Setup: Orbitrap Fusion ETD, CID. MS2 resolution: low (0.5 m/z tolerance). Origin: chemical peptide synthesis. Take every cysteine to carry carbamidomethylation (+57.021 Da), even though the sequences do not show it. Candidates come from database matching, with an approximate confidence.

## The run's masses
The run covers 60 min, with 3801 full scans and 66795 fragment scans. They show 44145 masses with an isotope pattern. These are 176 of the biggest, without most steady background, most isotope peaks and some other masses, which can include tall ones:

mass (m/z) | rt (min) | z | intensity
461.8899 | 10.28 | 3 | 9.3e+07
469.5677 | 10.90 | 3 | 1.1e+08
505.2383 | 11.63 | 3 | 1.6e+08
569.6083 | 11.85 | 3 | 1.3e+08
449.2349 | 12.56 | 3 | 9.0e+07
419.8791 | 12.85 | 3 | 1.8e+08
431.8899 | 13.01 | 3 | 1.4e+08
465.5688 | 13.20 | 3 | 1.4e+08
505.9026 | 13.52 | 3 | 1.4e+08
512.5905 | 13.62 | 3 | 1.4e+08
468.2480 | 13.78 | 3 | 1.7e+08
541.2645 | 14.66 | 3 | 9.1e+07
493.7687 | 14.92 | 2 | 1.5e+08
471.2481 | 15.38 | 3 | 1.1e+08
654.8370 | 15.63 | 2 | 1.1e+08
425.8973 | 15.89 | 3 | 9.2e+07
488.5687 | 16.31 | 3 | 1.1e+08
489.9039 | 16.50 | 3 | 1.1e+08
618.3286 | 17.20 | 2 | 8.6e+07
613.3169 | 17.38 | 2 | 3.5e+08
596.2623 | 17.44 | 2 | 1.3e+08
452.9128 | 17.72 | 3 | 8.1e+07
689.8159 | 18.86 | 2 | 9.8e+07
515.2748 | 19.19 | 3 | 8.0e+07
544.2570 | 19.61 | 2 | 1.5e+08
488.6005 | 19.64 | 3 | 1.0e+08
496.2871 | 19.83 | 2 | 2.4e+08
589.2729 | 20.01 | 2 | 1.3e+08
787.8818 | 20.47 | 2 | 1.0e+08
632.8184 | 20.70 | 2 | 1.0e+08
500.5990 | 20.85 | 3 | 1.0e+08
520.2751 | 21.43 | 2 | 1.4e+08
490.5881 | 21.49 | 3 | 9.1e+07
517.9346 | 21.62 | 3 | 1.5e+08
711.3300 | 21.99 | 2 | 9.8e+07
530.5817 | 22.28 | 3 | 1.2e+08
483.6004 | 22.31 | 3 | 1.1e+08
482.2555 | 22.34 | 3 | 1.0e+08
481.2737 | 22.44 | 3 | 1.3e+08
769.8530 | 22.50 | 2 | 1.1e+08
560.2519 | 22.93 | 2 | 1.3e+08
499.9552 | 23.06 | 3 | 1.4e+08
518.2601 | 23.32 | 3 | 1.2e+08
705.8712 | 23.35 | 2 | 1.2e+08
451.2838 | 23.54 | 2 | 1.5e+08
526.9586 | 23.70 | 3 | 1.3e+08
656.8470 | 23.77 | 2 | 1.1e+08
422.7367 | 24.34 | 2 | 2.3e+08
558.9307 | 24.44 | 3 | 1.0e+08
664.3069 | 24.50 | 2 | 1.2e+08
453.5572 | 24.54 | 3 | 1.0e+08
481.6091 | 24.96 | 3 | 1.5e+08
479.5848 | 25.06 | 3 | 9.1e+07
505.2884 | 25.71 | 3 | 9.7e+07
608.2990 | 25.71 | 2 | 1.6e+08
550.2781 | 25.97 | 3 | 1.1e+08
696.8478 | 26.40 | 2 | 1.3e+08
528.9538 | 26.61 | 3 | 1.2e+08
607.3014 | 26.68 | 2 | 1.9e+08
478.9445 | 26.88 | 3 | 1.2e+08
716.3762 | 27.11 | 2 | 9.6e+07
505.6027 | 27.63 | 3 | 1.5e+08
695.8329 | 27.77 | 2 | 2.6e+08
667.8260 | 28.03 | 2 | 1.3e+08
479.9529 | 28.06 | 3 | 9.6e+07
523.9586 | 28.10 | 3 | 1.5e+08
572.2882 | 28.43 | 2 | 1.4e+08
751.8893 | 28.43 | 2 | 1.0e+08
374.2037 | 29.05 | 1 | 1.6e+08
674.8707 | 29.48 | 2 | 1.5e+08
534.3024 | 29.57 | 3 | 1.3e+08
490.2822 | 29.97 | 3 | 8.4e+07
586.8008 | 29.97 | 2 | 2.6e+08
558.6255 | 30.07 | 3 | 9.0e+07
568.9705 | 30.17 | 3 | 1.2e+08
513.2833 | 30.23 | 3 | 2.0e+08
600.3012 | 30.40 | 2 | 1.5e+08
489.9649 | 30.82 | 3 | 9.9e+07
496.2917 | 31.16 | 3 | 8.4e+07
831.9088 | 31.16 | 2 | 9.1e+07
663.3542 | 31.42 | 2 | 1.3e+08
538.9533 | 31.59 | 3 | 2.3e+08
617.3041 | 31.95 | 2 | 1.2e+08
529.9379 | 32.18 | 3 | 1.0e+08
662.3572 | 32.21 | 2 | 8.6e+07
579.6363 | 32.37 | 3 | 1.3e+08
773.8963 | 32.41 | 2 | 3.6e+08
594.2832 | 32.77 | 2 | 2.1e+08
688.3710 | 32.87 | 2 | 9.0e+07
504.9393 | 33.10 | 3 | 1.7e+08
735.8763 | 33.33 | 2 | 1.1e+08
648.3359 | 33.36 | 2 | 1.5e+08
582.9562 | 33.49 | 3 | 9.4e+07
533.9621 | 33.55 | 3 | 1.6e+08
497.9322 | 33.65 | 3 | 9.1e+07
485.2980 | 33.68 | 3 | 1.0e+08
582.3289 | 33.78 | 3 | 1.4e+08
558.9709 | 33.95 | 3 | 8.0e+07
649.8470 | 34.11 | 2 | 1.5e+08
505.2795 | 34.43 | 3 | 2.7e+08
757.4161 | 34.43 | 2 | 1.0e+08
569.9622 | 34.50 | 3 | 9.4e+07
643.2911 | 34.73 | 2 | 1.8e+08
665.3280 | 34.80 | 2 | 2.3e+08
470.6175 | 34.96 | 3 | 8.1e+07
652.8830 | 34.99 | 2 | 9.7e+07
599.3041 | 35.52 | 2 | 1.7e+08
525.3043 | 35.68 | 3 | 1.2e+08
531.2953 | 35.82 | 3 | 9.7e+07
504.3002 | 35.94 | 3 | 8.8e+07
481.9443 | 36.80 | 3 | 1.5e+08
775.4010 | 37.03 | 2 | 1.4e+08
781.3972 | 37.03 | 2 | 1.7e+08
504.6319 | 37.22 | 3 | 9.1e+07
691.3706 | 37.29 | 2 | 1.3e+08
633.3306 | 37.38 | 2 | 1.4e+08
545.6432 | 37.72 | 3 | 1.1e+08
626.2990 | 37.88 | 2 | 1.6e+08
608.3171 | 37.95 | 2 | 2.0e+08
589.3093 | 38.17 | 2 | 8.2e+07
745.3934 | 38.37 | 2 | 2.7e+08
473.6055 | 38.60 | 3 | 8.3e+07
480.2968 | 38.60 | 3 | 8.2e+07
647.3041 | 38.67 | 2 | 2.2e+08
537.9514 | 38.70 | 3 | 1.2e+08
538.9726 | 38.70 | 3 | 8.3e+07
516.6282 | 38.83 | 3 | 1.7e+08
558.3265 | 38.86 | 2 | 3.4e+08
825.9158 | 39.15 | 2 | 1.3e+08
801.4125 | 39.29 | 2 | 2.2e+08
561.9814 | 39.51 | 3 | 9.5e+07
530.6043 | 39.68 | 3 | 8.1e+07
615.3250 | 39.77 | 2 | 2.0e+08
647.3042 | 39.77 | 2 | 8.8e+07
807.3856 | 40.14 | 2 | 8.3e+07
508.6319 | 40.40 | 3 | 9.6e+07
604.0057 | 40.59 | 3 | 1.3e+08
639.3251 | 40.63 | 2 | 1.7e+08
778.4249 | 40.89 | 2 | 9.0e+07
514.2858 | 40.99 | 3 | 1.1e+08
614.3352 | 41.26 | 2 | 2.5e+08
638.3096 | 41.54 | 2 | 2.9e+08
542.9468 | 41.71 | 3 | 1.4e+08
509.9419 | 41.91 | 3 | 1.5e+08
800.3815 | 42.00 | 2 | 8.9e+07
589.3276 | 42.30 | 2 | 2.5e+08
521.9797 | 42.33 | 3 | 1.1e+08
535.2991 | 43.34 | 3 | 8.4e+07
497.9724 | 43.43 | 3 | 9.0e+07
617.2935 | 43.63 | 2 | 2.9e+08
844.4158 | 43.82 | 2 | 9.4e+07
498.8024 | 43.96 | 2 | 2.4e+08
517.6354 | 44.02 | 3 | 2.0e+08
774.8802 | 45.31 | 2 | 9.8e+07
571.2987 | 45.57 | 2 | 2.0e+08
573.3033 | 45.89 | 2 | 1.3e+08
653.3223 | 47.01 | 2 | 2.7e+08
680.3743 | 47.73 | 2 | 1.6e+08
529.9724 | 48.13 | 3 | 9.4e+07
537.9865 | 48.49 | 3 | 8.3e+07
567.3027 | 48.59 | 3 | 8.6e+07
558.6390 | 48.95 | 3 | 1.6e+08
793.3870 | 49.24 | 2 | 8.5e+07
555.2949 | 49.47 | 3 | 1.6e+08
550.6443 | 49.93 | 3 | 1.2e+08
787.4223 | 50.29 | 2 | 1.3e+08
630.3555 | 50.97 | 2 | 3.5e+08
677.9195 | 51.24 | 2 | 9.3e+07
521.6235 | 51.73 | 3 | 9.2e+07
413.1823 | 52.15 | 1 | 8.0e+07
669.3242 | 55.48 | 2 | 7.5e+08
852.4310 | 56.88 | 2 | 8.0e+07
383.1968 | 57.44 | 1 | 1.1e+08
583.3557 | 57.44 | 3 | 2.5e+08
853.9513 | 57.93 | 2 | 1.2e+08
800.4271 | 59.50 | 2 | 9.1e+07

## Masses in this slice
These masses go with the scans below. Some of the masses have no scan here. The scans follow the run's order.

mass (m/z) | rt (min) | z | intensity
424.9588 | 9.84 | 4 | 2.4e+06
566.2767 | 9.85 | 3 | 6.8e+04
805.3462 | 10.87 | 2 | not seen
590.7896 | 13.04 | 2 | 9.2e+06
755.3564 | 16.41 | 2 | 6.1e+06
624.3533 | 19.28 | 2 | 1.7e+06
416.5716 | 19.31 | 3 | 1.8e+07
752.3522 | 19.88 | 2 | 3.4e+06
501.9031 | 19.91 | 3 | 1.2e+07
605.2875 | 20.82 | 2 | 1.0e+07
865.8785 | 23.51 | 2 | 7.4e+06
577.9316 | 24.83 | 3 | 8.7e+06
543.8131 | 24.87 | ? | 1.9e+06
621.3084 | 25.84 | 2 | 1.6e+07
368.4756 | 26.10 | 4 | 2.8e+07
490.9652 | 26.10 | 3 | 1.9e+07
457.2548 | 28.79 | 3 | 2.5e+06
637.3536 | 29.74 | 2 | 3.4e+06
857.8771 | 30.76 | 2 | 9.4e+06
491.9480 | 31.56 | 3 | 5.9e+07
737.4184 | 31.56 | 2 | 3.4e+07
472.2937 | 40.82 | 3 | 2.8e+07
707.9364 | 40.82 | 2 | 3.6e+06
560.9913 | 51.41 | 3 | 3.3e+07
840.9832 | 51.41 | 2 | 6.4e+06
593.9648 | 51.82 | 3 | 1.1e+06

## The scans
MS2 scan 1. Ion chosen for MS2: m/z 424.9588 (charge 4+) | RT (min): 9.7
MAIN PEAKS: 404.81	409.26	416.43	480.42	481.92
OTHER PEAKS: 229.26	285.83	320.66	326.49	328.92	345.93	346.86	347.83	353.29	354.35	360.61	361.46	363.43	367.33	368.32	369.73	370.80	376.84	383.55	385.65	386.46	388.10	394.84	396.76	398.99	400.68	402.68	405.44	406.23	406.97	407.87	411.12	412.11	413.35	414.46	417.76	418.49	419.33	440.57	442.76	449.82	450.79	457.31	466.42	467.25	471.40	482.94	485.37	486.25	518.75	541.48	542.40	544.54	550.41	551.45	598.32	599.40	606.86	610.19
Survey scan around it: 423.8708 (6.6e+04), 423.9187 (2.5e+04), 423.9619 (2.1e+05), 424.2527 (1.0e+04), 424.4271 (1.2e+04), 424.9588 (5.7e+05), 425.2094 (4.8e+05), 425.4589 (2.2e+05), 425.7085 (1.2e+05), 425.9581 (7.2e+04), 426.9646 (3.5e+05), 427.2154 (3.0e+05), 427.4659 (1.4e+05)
Fragment matches: 610.19 y4; 369.73 y5^2; 550.41 y8^2; 466.42 y11^3; 485.37 b5; 480.42 b9^2; 471.40 b9-18^2; 481.92 y7^2 or y3; 486.25 b5 13C
Likeliest peptide: SGRAILHSHQQCM(ox)R (0.99)

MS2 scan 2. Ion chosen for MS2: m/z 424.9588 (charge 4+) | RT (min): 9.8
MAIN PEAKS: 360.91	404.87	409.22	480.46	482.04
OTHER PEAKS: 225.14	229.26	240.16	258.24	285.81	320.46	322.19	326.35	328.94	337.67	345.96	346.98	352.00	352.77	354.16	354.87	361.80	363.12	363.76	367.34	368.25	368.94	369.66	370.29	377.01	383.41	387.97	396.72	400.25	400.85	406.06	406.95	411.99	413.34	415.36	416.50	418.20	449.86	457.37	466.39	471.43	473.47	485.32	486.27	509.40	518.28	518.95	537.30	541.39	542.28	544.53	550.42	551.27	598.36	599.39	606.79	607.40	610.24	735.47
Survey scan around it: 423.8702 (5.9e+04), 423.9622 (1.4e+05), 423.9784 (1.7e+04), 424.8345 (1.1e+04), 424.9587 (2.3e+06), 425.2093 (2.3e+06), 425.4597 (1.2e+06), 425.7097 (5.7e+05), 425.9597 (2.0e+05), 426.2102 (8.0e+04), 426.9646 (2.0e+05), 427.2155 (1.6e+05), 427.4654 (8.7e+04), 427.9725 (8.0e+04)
The same precursor as scan 1 and at about the same time. Recurring here: scan 1's b5, b9^2, y4, y8^2 and y11^3.
Fragment matches: 610.24 y4; 550.42 y8^2; 404.87 y9^3; 466.39 y11^3; 485.32 b5; 598.36 b6; 480.46 b9^2; 354.16 b4-18; 471.43 b9-18^2; 482.04 y3 or y7^2; 486.27 b5 13C; 599.39 b6 13C
Likeliest peptide: SGRAILHSHQQCM(ox)R (0.99)

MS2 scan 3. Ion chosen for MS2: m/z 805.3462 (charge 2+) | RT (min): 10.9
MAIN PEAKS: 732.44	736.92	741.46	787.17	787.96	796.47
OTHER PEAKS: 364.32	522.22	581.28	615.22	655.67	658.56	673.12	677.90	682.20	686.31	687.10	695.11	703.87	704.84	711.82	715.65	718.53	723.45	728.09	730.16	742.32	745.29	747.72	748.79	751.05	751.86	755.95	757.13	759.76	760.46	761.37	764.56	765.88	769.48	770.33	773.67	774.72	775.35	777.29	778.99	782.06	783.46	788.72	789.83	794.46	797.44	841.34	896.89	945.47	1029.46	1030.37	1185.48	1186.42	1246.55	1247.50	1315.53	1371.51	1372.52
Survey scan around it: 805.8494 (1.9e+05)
Fragment matches: 364.32 y3; 522.22 y5; 682.20 y6; 1029.46 y9; 1185.48 y10; 1371.51 y12; 686.31 y12^2; 736.92 y13^2; 581.28 b5; 841.34 b7; 1246.55 b11; 732.44 b13^2; 796.47 p-18^2; 1030.37 y9 13C; 1186.42 y10 13C; 1247.50 b11 13C; 1372.52 y12 13C
Likeliest peptide: HTGERPYSCSACGK (0.99)

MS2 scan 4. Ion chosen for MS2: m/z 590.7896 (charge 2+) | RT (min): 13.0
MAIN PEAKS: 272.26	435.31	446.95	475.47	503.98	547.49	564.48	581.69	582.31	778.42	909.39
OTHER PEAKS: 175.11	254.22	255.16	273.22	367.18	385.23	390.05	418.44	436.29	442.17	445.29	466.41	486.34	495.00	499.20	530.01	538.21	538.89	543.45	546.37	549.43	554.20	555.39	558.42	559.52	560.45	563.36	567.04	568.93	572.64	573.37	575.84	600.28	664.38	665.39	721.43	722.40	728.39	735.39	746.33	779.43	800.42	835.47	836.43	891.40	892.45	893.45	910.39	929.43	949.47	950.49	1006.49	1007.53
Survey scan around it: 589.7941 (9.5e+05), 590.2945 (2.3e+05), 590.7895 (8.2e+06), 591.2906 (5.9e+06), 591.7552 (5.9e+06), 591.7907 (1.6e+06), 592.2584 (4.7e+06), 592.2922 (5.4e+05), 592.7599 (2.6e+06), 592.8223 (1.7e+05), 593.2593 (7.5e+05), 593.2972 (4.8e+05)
Fragment matches: 272.26 y2; 435.31 y3; 563.36 y4; 664.38 y5; 721.43 y6; 778.42 y7; 835.47 y8; 418.44 y8^2; 892.45 y9; 446.95 y9^2; 949.47 y10; 475.47 y10^2; 547.49 y12^2; 746.33 b10; 909.39 b11; 254.22 y2-18; 255.16 y2-17; 546.37 y4-17; 385.23 b6-18; 442.17 b7-18; 499.20 b8-18; 600.28 b9-18; 728.39 b10-18; 891.40 b11-18; 495.00 y11-18^2 or b12-18^2; 503.98 y11^2 or b12^2; 1006.49 y11 or b12; 581.69 p-18^2; 436.29 y3 13C; 665.39 y5 13C; 722.40 y6 13C; 779.43 y7 13C; 836.43 y8 13C; 893.45 y9 13C; 910.39 b11 13C; 950.49 y10 13C
Likeliest peptide: SSGGGGGGTKYPR (0.99)

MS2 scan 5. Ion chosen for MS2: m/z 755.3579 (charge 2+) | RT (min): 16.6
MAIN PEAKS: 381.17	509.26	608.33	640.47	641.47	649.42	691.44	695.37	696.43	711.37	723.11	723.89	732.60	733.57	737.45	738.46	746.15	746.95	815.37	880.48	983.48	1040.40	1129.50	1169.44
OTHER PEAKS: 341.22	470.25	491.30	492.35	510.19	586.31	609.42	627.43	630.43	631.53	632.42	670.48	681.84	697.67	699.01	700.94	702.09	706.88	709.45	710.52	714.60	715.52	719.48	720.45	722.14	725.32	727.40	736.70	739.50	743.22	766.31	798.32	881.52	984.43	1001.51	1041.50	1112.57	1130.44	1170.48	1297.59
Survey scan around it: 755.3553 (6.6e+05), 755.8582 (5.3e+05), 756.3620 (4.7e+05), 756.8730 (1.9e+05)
Fragment matches: 381.17 y3; 509.26 y4; 608.33 y5; 695.37 y6; 766.31 y7; 880.48 y8; 1040.40 y9; 1169.44 y10; 1297.59 y11; 649.42 y11^2; 699.01 y12^2; 341.22 b3; 470.25 b4; 630.43 b5; 815.37 b7; 1001.51 b9; 1129.50 b10; 640.47 y11-18^2; 727.40 b6-17; 798.32 b7-17; 983.48 b9-18; 1112.57 b10-17; 746.15 p-18^2; 510.19 y4 13C; 696.43 y6 13C; 881.52 y8 13C; 1041.50 y9 13C; 1130.44 b10 13C; 1170.48 y10 13C
Likeliest peptide: LVQECNASVQSM(ox)K (0.99)

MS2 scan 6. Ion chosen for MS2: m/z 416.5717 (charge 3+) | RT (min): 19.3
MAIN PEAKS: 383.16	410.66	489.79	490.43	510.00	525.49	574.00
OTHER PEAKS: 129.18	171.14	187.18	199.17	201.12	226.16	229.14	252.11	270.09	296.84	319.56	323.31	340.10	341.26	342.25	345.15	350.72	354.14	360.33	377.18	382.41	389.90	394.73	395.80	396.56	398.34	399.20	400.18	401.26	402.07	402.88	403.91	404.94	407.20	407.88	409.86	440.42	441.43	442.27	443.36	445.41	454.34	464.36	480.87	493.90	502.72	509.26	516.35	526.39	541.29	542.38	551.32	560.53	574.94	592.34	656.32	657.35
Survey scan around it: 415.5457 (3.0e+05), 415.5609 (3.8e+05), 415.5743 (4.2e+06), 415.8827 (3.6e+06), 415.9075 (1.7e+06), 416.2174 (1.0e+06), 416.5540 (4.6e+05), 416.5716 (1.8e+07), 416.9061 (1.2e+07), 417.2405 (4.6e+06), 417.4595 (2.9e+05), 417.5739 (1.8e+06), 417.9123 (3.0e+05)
Fragment matches: 341.26 y3; 442.27 y4; 541.29 y5; 656.32 y6; 489.79 y9^2; 525.49 y10^2; 574.00 y11^2; 383.16 y11^3; 199.17 b2; 270.09 b3; 592.34 b6; 403.91 b8^2; 252.11 b3-18; 410.66 p-18^3; 443.36 y4 13C; 657.35 y6 13C
Likeliest peptide: TPAPPKDVTPPK (0.99)

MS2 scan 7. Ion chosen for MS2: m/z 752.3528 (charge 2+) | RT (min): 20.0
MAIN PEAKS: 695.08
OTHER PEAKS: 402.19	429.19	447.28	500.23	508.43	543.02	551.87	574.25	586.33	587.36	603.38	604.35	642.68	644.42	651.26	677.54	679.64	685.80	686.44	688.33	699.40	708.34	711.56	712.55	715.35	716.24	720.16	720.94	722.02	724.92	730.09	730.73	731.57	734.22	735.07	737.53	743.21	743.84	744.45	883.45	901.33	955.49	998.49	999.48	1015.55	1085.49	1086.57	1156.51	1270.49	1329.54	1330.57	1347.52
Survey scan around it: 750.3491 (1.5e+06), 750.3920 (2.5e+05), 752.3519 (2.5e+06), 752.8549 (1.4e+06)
Fragment matches: 603.38 y6; 508.43 y9^2; 551.87 y10^2; 587.36 y11^2; 695.08 y13^2; 1329.54 b13; 1085.49 y10-17; 685.80 y13-18^2; 998.49 y9-17 or b10-17; 743.21 p-18^2; 604.35 y6 13C; 1330.57 b13 13C
Likeliest peptide: DSQASPWEGGASRR (0.99)

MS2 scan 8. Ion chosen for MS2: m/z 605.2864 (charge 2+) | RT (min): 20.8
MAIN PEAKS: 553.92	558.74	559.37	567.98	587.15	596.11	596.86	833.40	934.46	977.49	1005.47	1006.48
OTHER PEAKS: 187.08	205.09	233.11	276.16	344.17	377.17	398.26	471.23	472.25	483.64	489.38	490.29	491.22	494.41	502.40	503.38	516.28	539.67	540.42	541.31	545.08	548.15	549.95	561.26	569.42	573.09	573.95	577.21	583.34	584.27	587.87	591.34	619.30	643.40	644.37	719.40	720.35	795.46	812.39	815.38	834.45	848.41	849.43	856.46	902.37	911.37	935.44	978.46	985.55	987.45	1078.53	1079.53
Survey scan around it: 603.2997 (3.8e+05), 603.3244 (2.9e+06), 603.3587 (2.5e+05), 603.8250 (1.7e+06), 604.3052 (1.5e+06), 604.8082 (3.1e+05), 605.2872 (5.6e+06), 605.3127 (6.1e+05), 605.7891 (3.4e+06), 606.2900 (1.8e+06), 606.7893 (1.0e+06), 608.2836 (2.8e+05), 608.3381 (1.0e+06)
Fragment matches: 276.16 y3; 377.17 y4; 490.29 y5; 591.34 y6; 719.40 y7; 848.41 y8; 977.49 y9; 489.38 y9^2; 1078.53 y10; 233.11 b2; 491.22 b4; 619.30 b5; 720.35 b6; 833.40 b7; 934.46 b8; 1005.47 b9; 567.98 b10^2; 187.08 y2-18; 344.17 b3-18; 815.38 b7-18; 987.45 b9-18; 205.09 y2 or a2; 596.11 p-18^2; 834.45 b7 13C; 849.43 y8 13C; 935.44 b8 13C; 978.46 y9 13C; 1006.48 b9 13C; 1079.53 y10 13C
Likeliest peptide: MTEEKTLTAEG (0.99)

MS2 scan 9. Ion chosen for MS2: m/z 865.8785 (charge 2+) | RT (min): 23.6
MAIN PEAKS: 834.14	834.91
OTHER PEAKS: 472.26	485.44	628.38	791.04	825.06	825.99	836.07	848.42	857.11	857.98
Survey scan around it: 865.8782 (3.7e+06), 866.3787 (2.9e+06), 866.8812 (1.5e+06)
Fragment matches: 628.38 y5; 857.11 p-18^2
Likeliest peptide: (pyro)-QCLSPEEM(ox)ERAPER (0.60); anything else (0.40)

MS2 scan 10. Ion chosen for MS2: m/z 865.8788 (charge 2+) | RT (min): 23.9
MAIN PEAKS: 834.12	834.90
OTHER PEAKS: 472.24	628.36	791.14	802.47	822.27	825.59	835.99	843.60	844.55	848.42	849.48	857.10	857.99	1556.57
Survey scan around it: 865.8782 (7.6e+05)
Fragment matches: 628.36 y5; 1556.57 b13; 857.10 p-18^2
Likeliest peptide: (pyro)-QCLSPEEM(ox)ERAPER (0.60); anything else (0.40)

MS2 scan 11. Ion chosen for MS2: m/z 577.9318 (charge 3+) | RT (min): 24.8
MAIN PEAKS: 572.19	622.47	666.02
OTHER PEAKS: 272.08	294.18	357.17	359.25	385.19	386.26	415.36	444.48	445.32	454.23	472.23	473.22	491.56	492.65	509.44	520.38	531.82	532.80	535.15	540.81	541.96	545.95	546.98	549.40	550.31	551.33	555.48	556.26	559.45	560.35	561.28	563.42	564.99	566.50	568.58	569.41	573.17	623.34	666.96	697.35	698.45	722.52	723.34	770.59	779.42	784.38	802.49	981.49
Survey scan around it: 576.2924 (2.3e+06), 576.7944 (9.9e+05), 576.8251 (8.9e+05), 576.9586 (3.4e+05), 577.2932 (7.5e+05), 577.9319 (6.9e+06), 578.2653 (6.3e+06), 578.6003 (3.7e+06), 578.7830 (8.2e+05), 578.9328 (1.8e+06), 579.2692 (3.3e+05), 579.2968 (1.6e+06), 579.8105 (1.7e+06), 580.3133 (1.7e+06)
Fragment matches: 472.23 y4; 509.44 y8^2; 622.47 y10^2; 666.02 y11^2; 722.52 y12^2; 454.23 y4-18; 272.08 b2-17; 385.19 b3-17; 697.35 b6-18; 572.19 p-18^3; 386.26 b3-17 13C; 473.22 y4 13C
Likeliest peptide: QCLSPEEMERAPER (0.99)

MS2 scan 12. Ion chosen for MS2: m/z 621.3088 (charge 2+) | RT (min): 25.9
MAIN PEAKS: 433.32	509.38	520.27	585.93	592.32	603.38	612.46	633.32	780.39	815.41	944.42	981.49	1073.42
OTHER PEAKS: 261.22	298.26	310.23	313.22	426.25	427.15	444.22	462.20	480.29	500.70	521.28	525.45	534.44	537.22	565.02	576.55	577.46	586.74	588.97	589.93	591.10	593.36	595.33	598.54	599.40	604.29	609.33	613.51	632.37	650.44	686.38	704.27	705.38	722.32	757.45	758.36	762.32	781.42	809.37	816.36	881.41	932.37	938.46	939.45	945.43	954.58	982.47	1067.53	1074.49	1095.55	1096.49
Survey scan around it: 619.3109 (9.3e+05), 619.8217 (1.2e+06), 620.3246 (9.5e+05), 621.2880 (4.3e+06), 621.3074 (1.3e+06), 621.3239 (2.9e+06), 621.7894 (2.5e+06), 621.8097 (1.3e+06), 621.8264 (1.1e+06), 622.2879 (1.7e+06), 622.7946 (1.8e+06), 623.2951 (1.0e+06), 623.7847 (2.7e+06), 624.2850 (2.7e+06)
Fragment matches: 433.32 y4; 520.27 y5; 633.32 y6; 780.39 y7; 881.41 y8; 938.46 y9; 1067.53 y10; 534.44 y10^2; 462.20 b5; 609.33 b6; 722.32 b7; 809.37 b8; 1095.55 b11; 762.32 y7-18; 444.22 b5-18; 704.27 b7-18; 612.46 p-18^2; 521.28 y5 13C
Likeliest peptide: SSEGTFLSSAQK (0.90)

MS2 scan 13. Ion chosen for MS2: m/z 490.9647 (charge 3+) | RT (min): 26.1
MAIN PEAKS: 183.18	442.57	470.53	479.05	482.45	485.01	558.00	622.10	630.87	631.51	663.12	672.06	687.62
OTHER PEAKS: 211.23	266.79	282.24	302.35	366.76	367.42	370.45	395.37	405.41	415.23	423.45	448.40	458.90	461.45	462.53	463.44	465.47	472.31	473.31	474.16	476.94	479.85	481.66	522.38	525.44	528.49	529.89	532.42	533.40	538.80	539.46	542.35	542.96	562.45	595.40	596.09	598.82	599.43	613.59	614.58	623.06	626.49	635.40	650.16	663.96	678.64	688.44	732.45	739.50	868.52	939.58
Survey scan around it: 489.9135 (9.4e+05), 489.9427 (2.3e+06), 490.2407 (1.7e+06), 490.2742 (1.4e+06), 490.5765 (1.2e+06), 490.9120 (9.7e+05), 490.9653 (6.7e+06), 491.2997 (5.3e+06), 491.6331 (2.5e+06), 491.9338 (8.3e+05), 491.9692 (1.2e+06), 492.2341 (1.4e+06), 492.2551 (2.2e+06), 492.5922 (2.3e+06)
Fragment matches: 525.44 y4; 626.49 y5; 739.50 y6; 868.52 y7; 939.58 y8; 470.53 y8^2; 538.80 y9^2; 595.40 y10^2; 630.87 y11^2; 687.62 y12^2; 211.23 b2; 282.24 b3; 395.37 b4; 532.42 b5; 266.79 b5^2; 302.35 b6^2; 732.45 b7; 366.76 b7^2; 423.45 b8^2; 542.35 b10^2; 598.82 b11^2; 663.12 b12^2; 442.57 b12^3; 622.10 y11-18^2; 678.64 y12-18^2; 183.18 a2; 485.01 p-18^3
Likeliest peptide: PIALHAELTHLKK (0.99)

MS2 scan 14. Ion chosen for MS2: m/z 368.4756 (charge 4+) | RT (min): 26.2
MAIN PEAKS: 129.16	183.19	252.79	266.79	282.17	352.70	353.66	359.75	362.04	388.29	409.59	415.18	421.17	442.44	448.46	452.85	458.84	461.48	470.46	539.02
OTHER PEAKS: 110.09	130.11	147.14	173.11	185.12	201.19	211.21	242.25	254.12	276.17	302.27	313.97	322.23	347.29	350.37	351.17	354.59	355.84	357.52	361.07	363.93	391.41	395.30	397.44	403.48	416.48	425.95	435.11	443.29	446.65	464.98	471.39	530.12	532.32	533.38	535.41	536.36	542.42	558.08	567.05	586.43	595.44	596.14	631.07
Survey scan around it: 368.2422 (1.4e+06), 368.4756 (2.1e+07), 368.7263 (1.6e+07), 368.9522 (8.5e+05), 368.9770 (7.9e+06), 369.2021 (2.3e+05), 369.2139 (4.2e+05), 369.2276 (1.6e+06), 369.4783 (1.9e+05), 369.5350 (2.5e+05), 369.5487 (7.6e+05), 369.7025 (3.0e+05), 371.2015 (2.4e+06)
Same neutral mass as scan 13, in a different charge state and at about the same time. The peaks in common include that scan's b5^2, b6^2, b10^2, b12^3, y8^2, y9^2, y10^2 and y11^2.
Fragment matches: 147.14 y1; 388.29 y3; 435.11 y7^2; 470.46 y8^2; 539.02 y9^2; 359.75 y9^3; 595.44 y10^2; 397.44 y10^3; 631.07 y11^2; 421.17 y11^3; 458.84 y12^3; 211.21 b2; 282.17 b3; 395.30 b4; 532.32 b5; 266.79 b5^2; 302.27 b6^2; 542.42 b10^2; 362.04 b10^3; 442.44 b12^3; 464.98 b9-18^2; 183.19 a2; 254.12 a3; 110.09 Imm-H
Likeliest peptide: PIALHAELTHLKK (0.99)

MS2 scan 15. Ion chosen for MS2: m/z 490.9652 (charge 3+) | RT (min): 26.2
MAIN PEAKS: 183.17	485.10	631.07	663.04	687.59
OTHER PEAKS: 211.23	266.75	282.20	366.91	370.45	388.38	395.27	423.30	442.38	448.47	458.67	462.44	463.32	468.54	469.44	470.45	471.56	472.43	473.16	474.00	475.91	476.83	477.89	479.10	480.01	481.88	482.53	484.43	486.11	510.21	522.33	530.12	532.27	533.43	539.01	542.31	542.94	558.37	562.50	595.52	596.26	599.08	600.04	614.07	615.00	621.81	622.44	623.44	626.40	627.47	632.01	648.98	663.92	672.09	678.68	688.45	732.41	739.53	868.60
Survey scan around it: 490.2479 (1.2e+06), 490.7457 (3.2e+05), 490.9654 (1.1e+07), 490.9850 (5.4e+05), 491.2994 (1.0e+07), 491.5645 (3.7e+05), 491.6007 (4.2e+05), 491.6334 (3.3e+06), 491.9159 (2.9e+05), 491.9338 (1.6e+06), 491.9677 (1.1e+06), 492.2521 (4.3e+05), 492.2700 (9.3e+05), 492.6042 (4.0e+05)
The same neutral mass as scan 14, at another charge and at about the same time. The peaks in common include that scan's b4, b5, b12^3, y3, y8^2, y9^2, y10^2 and y11^2.
Fragment matches: 388.38 y3; 626.40 y5; 739.53 y6; 868.60 y7; 470.45 y8^2; 539.01 y9^2; 595.52 y10^2; 631.07 y11^2; 687.59 y12^2; 211.23 b2; 282.20 b3; 395.27 b4; 532.27 b5; 732.41 b7; 366.91 b7^2; 599.08 b11^2; 663.04 b12^2; 442.38 b12^3; 621.81 y11-18^2; 183.17 a2; 485.10 p-18^3
Likeliest peptide: PIALHAELTHLKK (0.99)

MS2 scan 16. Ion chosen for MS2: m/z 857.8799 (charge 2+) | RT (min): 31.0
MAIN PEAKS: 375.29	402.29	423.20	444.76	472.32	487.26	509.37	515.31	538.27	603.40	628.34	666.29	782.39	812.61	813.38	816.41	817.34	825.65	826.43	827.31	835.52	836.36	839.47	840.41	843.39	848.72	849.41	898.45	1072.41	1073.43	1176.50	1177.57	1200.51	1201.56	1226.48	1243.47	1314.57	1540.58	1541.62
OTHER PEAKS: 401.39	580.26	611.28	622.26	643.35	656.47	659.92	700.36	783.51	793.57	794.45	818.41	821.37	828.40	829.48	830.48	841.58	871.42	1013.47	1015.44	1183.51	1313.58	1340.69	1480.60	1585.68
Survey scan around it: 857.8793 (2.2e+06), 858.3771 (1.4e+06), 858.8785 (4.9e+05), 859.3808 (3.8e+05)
Fragment matches: 401.39 y3; 472.32 y4; 628.34 y5; 444.76 y7^2; 509.37 y8^2; 827.31 b7; 1314.57 b11; 1540.58 b13; 871.42 y7-17; 1313.58 y11-17; 1226.48 b10-17; 622.26 y10^2 or b10^2; 1243.47 b10 or y10; 848.72 p-18^2; 828.40 b7 13C; 1541.62 b13 13C
Likeliest peptide: (pyro)-QCLSPEEMERAPER (0.99)

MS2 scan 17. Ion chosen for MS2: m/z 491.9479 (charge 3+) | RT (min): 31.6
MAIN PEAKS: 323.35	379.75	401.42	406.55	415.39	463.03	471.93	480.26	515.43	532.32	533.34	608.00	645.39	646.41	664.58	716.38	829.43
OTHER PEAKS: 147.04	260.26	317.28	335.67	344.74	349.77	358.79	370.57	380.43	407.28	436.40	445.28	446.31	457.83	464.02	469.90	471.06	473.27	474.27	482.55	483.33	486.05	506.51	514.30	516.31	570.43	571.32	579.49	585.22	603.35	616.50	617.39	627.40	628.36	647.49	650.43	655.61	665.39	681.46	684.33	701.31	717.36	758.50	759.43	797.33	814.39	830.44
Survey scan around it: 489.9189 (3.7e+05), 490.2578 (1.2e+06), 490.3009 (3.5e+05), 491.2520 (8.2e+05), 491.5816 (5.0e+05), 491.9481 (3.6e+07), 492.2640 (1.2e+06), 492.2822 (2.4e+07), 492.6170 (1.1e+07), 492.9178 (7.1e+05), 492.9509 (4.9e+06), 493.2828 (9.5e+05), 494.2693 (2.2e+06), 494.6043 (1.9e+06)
Fragment matches: 147.04 y1; 260.26 y2; 317.28 y3; 445.28 y4; 532.32 y5; 645.39 y6; 323.35 y6^2; 758.50 y7; 379.75 y7^2; 436.40 y8^2; 480.26 y9^2; 603.35 b6; 716.38 b7; 358.79 b7^2; 829.43 b8; 415.39 b8^2; 471.93 b9^2; 515.43 b10^2; 579.49 b11^2; 608.00 b12^2; 664.58 b13^2; 514.30 y5-18; 627.40 y6-18; 628.36 y6-17; 349.77 b7-18^2; 570.43 b11-18^2; 655.61 b13-18^2; 486.05 p-18^3; 446.31 y4 13C; 533.34 y5 13C; 646.41 y6 13C; 717.36 b7 13C; 759.43 y7 13C; 830.44 b8 13C
Likeliest peptide: KSNEGSLLISQGLK (0.99)

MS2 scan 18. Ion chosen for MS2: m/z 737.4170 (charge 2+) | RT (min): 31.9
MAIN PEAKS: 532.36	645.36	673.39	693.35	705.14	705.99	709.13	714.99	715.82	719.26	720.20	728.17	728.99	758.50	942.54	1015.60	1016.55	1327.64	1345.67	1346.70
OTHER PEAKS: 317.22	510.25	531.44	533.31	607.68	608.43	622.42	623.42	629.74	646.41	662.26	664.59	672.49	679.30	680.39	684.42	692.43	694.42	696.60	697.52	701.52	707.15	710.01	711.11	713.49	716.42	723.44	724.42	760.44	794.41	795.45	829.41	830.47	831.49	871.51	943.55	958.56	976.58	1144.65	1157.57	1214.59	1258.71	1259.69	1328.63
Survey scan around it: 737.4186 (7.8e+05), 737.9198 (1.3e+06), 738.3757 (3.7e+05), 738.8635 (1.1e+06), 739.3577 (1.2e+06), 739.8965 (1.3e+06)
The same neutral mass as scan 17, in a different charge state and at about the same time. The peaks in common include that scan's b7, b8, y3, y5, y6 and y7.
Fragment matches: 317.22 y3; 532.36 y5; 645.36 y6; 758.50 y7; 871.51 y8; 958.56 y9; 1015.60 y10; 1144.65 y11; 1258.71 y12; 1345.67 y13; 673.39 y13^2; 716.42 b7; 829.41 b8; 942.54 b9; 1157.57 b11; 1214.59 b12; 1327.64 b13; 664.59 b13^2 or y13-18^2; 728.17 p-18^2; 533.31 y5 13C; 646.41 y6 13C; 830.47 b8 13C; 943.55 b9 13C; 1016.55 y10 13C; 1259.69 y12 13C; 1328.63 b13 13C; 1346.70 y13 13C
Likeliest peptide: KSNEGSLLISQGLK (0.99)

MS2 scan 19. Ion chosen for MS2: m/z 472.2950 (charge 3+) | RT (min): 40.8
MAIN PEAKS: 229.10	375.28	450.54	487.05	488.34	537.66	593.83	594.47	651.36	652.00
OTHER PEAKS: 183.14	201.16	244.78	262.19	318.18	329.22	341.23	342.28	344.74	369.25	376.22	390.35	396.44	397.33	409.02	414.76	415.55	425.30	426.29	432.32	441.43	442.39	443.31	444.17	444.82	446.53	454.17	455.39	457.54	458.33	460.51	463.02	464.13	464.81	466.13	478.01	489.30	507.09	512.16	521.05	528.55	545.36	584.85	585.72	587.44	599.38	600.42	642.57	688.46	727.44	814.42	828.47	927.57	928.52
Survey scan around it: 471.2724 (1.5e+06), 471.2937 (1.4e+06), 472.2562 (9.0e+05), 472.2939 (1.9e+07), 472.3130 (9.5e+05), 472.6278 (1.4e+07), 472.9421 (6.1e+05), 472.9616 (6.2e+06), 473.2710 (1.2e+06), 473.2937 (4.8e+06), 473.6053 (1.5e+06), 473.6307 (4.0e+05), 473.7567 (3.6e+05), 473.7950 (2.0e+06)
Fragment matches: 262.19 y2; 375.28 y3; 488.34 y4; 244.78 y4^2; 587.44 y5; 688.46 y6; 344.74 y6^2; 409.02 y7^2; 458.33 y8^2; 487.05 y9^2; 537.66 y10^2; 593.83 y11^2; 396.44 y11^3; 651.36 y12^2; 229.10 b2; 443.31 b4; 599.38 b6; 727.44 b7; 828.47 b8; 414.76 b8^2; 927.57 b9; 464.13 b9^2; 521.05 b10^2; 425.30 b4-18; 455.39 b9-18^2; 201.16 a2; 376.22 y3 13C; 444.17 b4 13C; 489.30 y4 13C; 600.42 b6 13C; 928.52 b9 13C
Likeliest peptide: LDITGVKTVLISR (0.99)

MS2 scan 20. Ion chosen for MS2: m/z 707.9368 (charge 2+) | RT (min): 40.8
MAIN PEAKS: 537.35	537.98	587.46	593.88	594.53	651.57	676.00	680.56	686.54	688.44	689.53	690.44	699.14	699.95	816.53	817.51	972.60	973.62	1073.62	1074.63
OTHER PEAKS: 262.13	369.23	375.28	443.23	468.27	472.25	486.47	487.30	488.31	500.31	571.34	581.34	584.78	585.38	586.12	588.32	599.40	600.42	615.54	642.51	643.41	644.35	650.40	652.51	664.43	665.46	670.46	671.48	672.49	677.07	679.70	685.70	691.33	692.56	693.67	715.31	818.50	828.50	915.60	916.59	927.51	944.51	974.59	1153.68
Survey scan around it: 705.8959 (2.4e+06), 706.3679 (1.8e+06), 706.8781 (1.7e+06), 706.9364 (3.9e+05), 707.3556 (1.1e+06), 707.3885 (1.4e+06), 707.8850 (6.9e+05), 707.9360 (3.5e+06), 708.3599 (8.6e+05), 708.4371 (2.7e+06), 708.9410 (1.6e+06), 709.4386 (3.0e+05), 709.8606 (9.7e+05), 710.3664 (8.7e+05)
The same neutral mass as scan 19, at another charge and at about the same time. The peaks in common include that scan's y2, y3, y4, y5, y6, y10^2, y11^2 and y12^2.
Fragment matches: 262.13 y2; 375.28 y3; 488.31 y4; 587.46 y5; 688.44 y6; 816.53 y7; 915.60 y8; 972.60 y9; 1073.62 y10; 537.35 y10^2; 593.88 y11^2; 651.57 y12^2; 443.23 b4; 500.31 b5; 599.40 b6; 828.50 b8; 927.51 b9; 1153.68 b11; 670.46 y6-18; 581.34 b6-18; 472.25 a5; 571.34 a6; 699.14 p-18^2; 588.32 y5 13C; 600.42 b6 13C; 689.53 y6 13C; 817.51 y7 13C; 916.59 y8 13C; 973.62 y9 13C; 1074.63 y10 13C
Likeliest peptide: LDITGVKTVLISR (0.99)

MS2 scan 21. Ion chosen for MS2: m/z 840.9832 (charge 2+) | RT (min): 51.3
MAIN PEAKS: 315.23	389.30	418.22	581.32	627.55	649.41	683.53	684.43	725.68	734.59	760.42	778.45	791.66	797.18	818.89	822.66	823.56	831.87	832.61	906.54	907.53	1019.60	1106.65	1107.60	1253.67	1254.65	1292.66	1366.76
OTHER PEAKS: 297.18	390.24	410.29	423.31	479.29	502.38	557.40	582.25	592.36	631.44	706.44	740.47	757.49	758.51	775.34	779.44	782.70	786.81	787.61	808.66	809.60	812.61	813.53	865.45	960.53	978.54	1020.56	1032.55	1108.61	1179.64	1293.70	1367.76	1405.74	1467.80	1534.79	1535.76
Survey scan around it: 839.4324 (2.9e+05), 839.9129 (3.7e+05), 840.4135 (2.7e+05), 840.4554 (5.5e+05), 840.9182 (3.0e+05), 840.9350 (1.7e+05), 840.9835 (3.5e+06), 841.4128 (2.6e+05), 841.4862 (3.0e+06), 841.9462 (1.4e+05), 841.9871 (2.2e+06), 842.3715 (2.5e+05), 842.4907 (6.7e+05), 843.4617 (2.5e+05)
Fragment matches: 389.30 y3; 502.38 y4; 649.41 y5; 778.45 y6; 906.54 y7; 1019.60 y8; 1106.65 y9; 1253.67 y10; 627.55 y10^2; 1366.76 y11; 1467.80 y12; 734.59 y12^2; 791.66 y13^2; 315.23 b3; 775.34 b7; 1032.55 b9; 1179.64 b10; 1292.66 b11; 1405.74 b12; 1534.79 b13; 631.44 y5-18; 760.42 y6-18; 297.18 b3-18; 410.29 b4-18; 557.40 b5-18; 757.49 b7-18; 831.87 p-18^2; 779.44 y6 13C; 907.53 y7 13C; 1020.56 y8 13C; 1107.60 y9 13C; 1254.65 y10 13C; 1293.70 b11 13C; 1367.76 y11 13C; 1535.76 b13 13C
Likeliest peptide: VNTLFSIKEFILEK (0.99)

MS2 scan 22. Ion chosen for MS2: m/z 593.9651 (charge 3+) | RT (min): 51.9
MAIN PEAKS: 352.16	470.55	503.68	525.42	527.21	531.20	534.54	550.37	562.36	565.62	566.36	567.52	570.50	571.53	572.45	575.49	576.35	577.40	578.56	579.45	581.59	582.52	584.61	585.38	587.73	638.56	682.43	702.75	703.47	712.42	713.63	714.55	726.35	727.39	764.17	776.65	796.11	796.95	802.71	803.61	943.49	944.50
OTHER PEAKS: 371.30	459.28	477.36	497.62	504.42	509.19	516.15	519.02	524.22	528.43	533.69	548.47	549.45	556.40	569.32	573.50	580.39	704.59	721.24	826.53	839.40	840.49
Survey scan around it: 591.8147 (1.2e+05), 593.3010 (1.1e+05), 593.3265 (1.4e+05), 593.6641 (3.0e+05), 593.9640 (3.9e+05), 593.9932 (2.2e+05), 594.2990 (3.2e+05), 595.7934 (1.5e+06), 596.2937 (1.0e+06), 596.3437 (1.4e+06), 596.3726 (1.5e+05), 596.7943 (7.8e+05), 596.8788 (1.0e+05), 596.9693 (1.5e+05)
Fragment matches: 503.68 y4; 703.47 y6; 840.49 y7; 477.36 y8^2; 826.53 b8; 470.55 b9^2; 682.43 y11^2 or b13^2; 704.59 y6 13C
Likeliest peptide: AVASSCSYLHEASLKR as its M+1 isotope (0.55); anything else (0.45)

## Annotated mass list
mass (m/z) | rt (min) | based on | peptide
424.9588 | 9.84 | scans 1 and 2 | SGRAILHSHQQCM(ox)R
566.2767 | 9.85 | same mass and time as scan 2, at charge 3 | SGRAILHSHQQCM(ox)R
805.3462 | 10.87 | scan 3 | HTGERPYSCSACGK
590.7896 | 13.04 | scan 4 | SSGGGGGGTKYPR
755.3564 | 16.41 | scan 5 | LVQECNASVQSM(ox)K
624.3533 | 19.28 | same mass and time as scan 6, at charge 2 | TPAPPKDVTPPK
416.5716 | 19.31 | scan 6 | TPAPPKDVTPPK
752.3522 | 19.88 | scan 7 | DSQASPWEGGASRR
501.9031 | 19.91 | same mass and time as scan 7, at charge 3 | DSQASPWEGGASRR
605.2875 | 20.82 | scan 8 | MTEEKTLTAEG
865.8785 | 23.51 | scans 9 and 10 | (pyro)-QCLSPEEM(ox)ERAPER (uncertain)
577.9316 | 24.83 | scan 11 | QCLSPEEMERAPER
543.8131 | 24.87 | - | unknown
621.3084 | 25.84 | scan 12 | SSEGTFLSSAQK
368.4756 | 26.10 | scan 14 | PIALHAELTHLKK
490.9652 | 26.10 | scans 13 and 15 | PIALHAELTHLKK
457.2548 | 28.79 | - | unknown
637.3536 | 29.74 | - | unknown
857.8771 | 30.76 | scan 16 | (pyro)-QCLSPEEMERAPER
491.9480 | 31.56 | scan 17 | KSNEGSLLISQGLK
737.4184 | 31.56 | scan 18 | KSNEGSLLISQGLK
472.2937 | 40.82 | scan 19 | LDITGVKTVLISR
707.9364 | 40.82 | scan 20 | LDITGVKTVLISR
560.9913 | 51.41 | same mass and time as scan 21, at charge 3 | VNTLFSIKEFILEK
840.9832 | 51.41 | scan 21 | VNTLFSIKEFILEK
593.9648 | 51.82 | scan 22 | AVASSCSYLHEASLKR as its M+1 isotope (uncertain)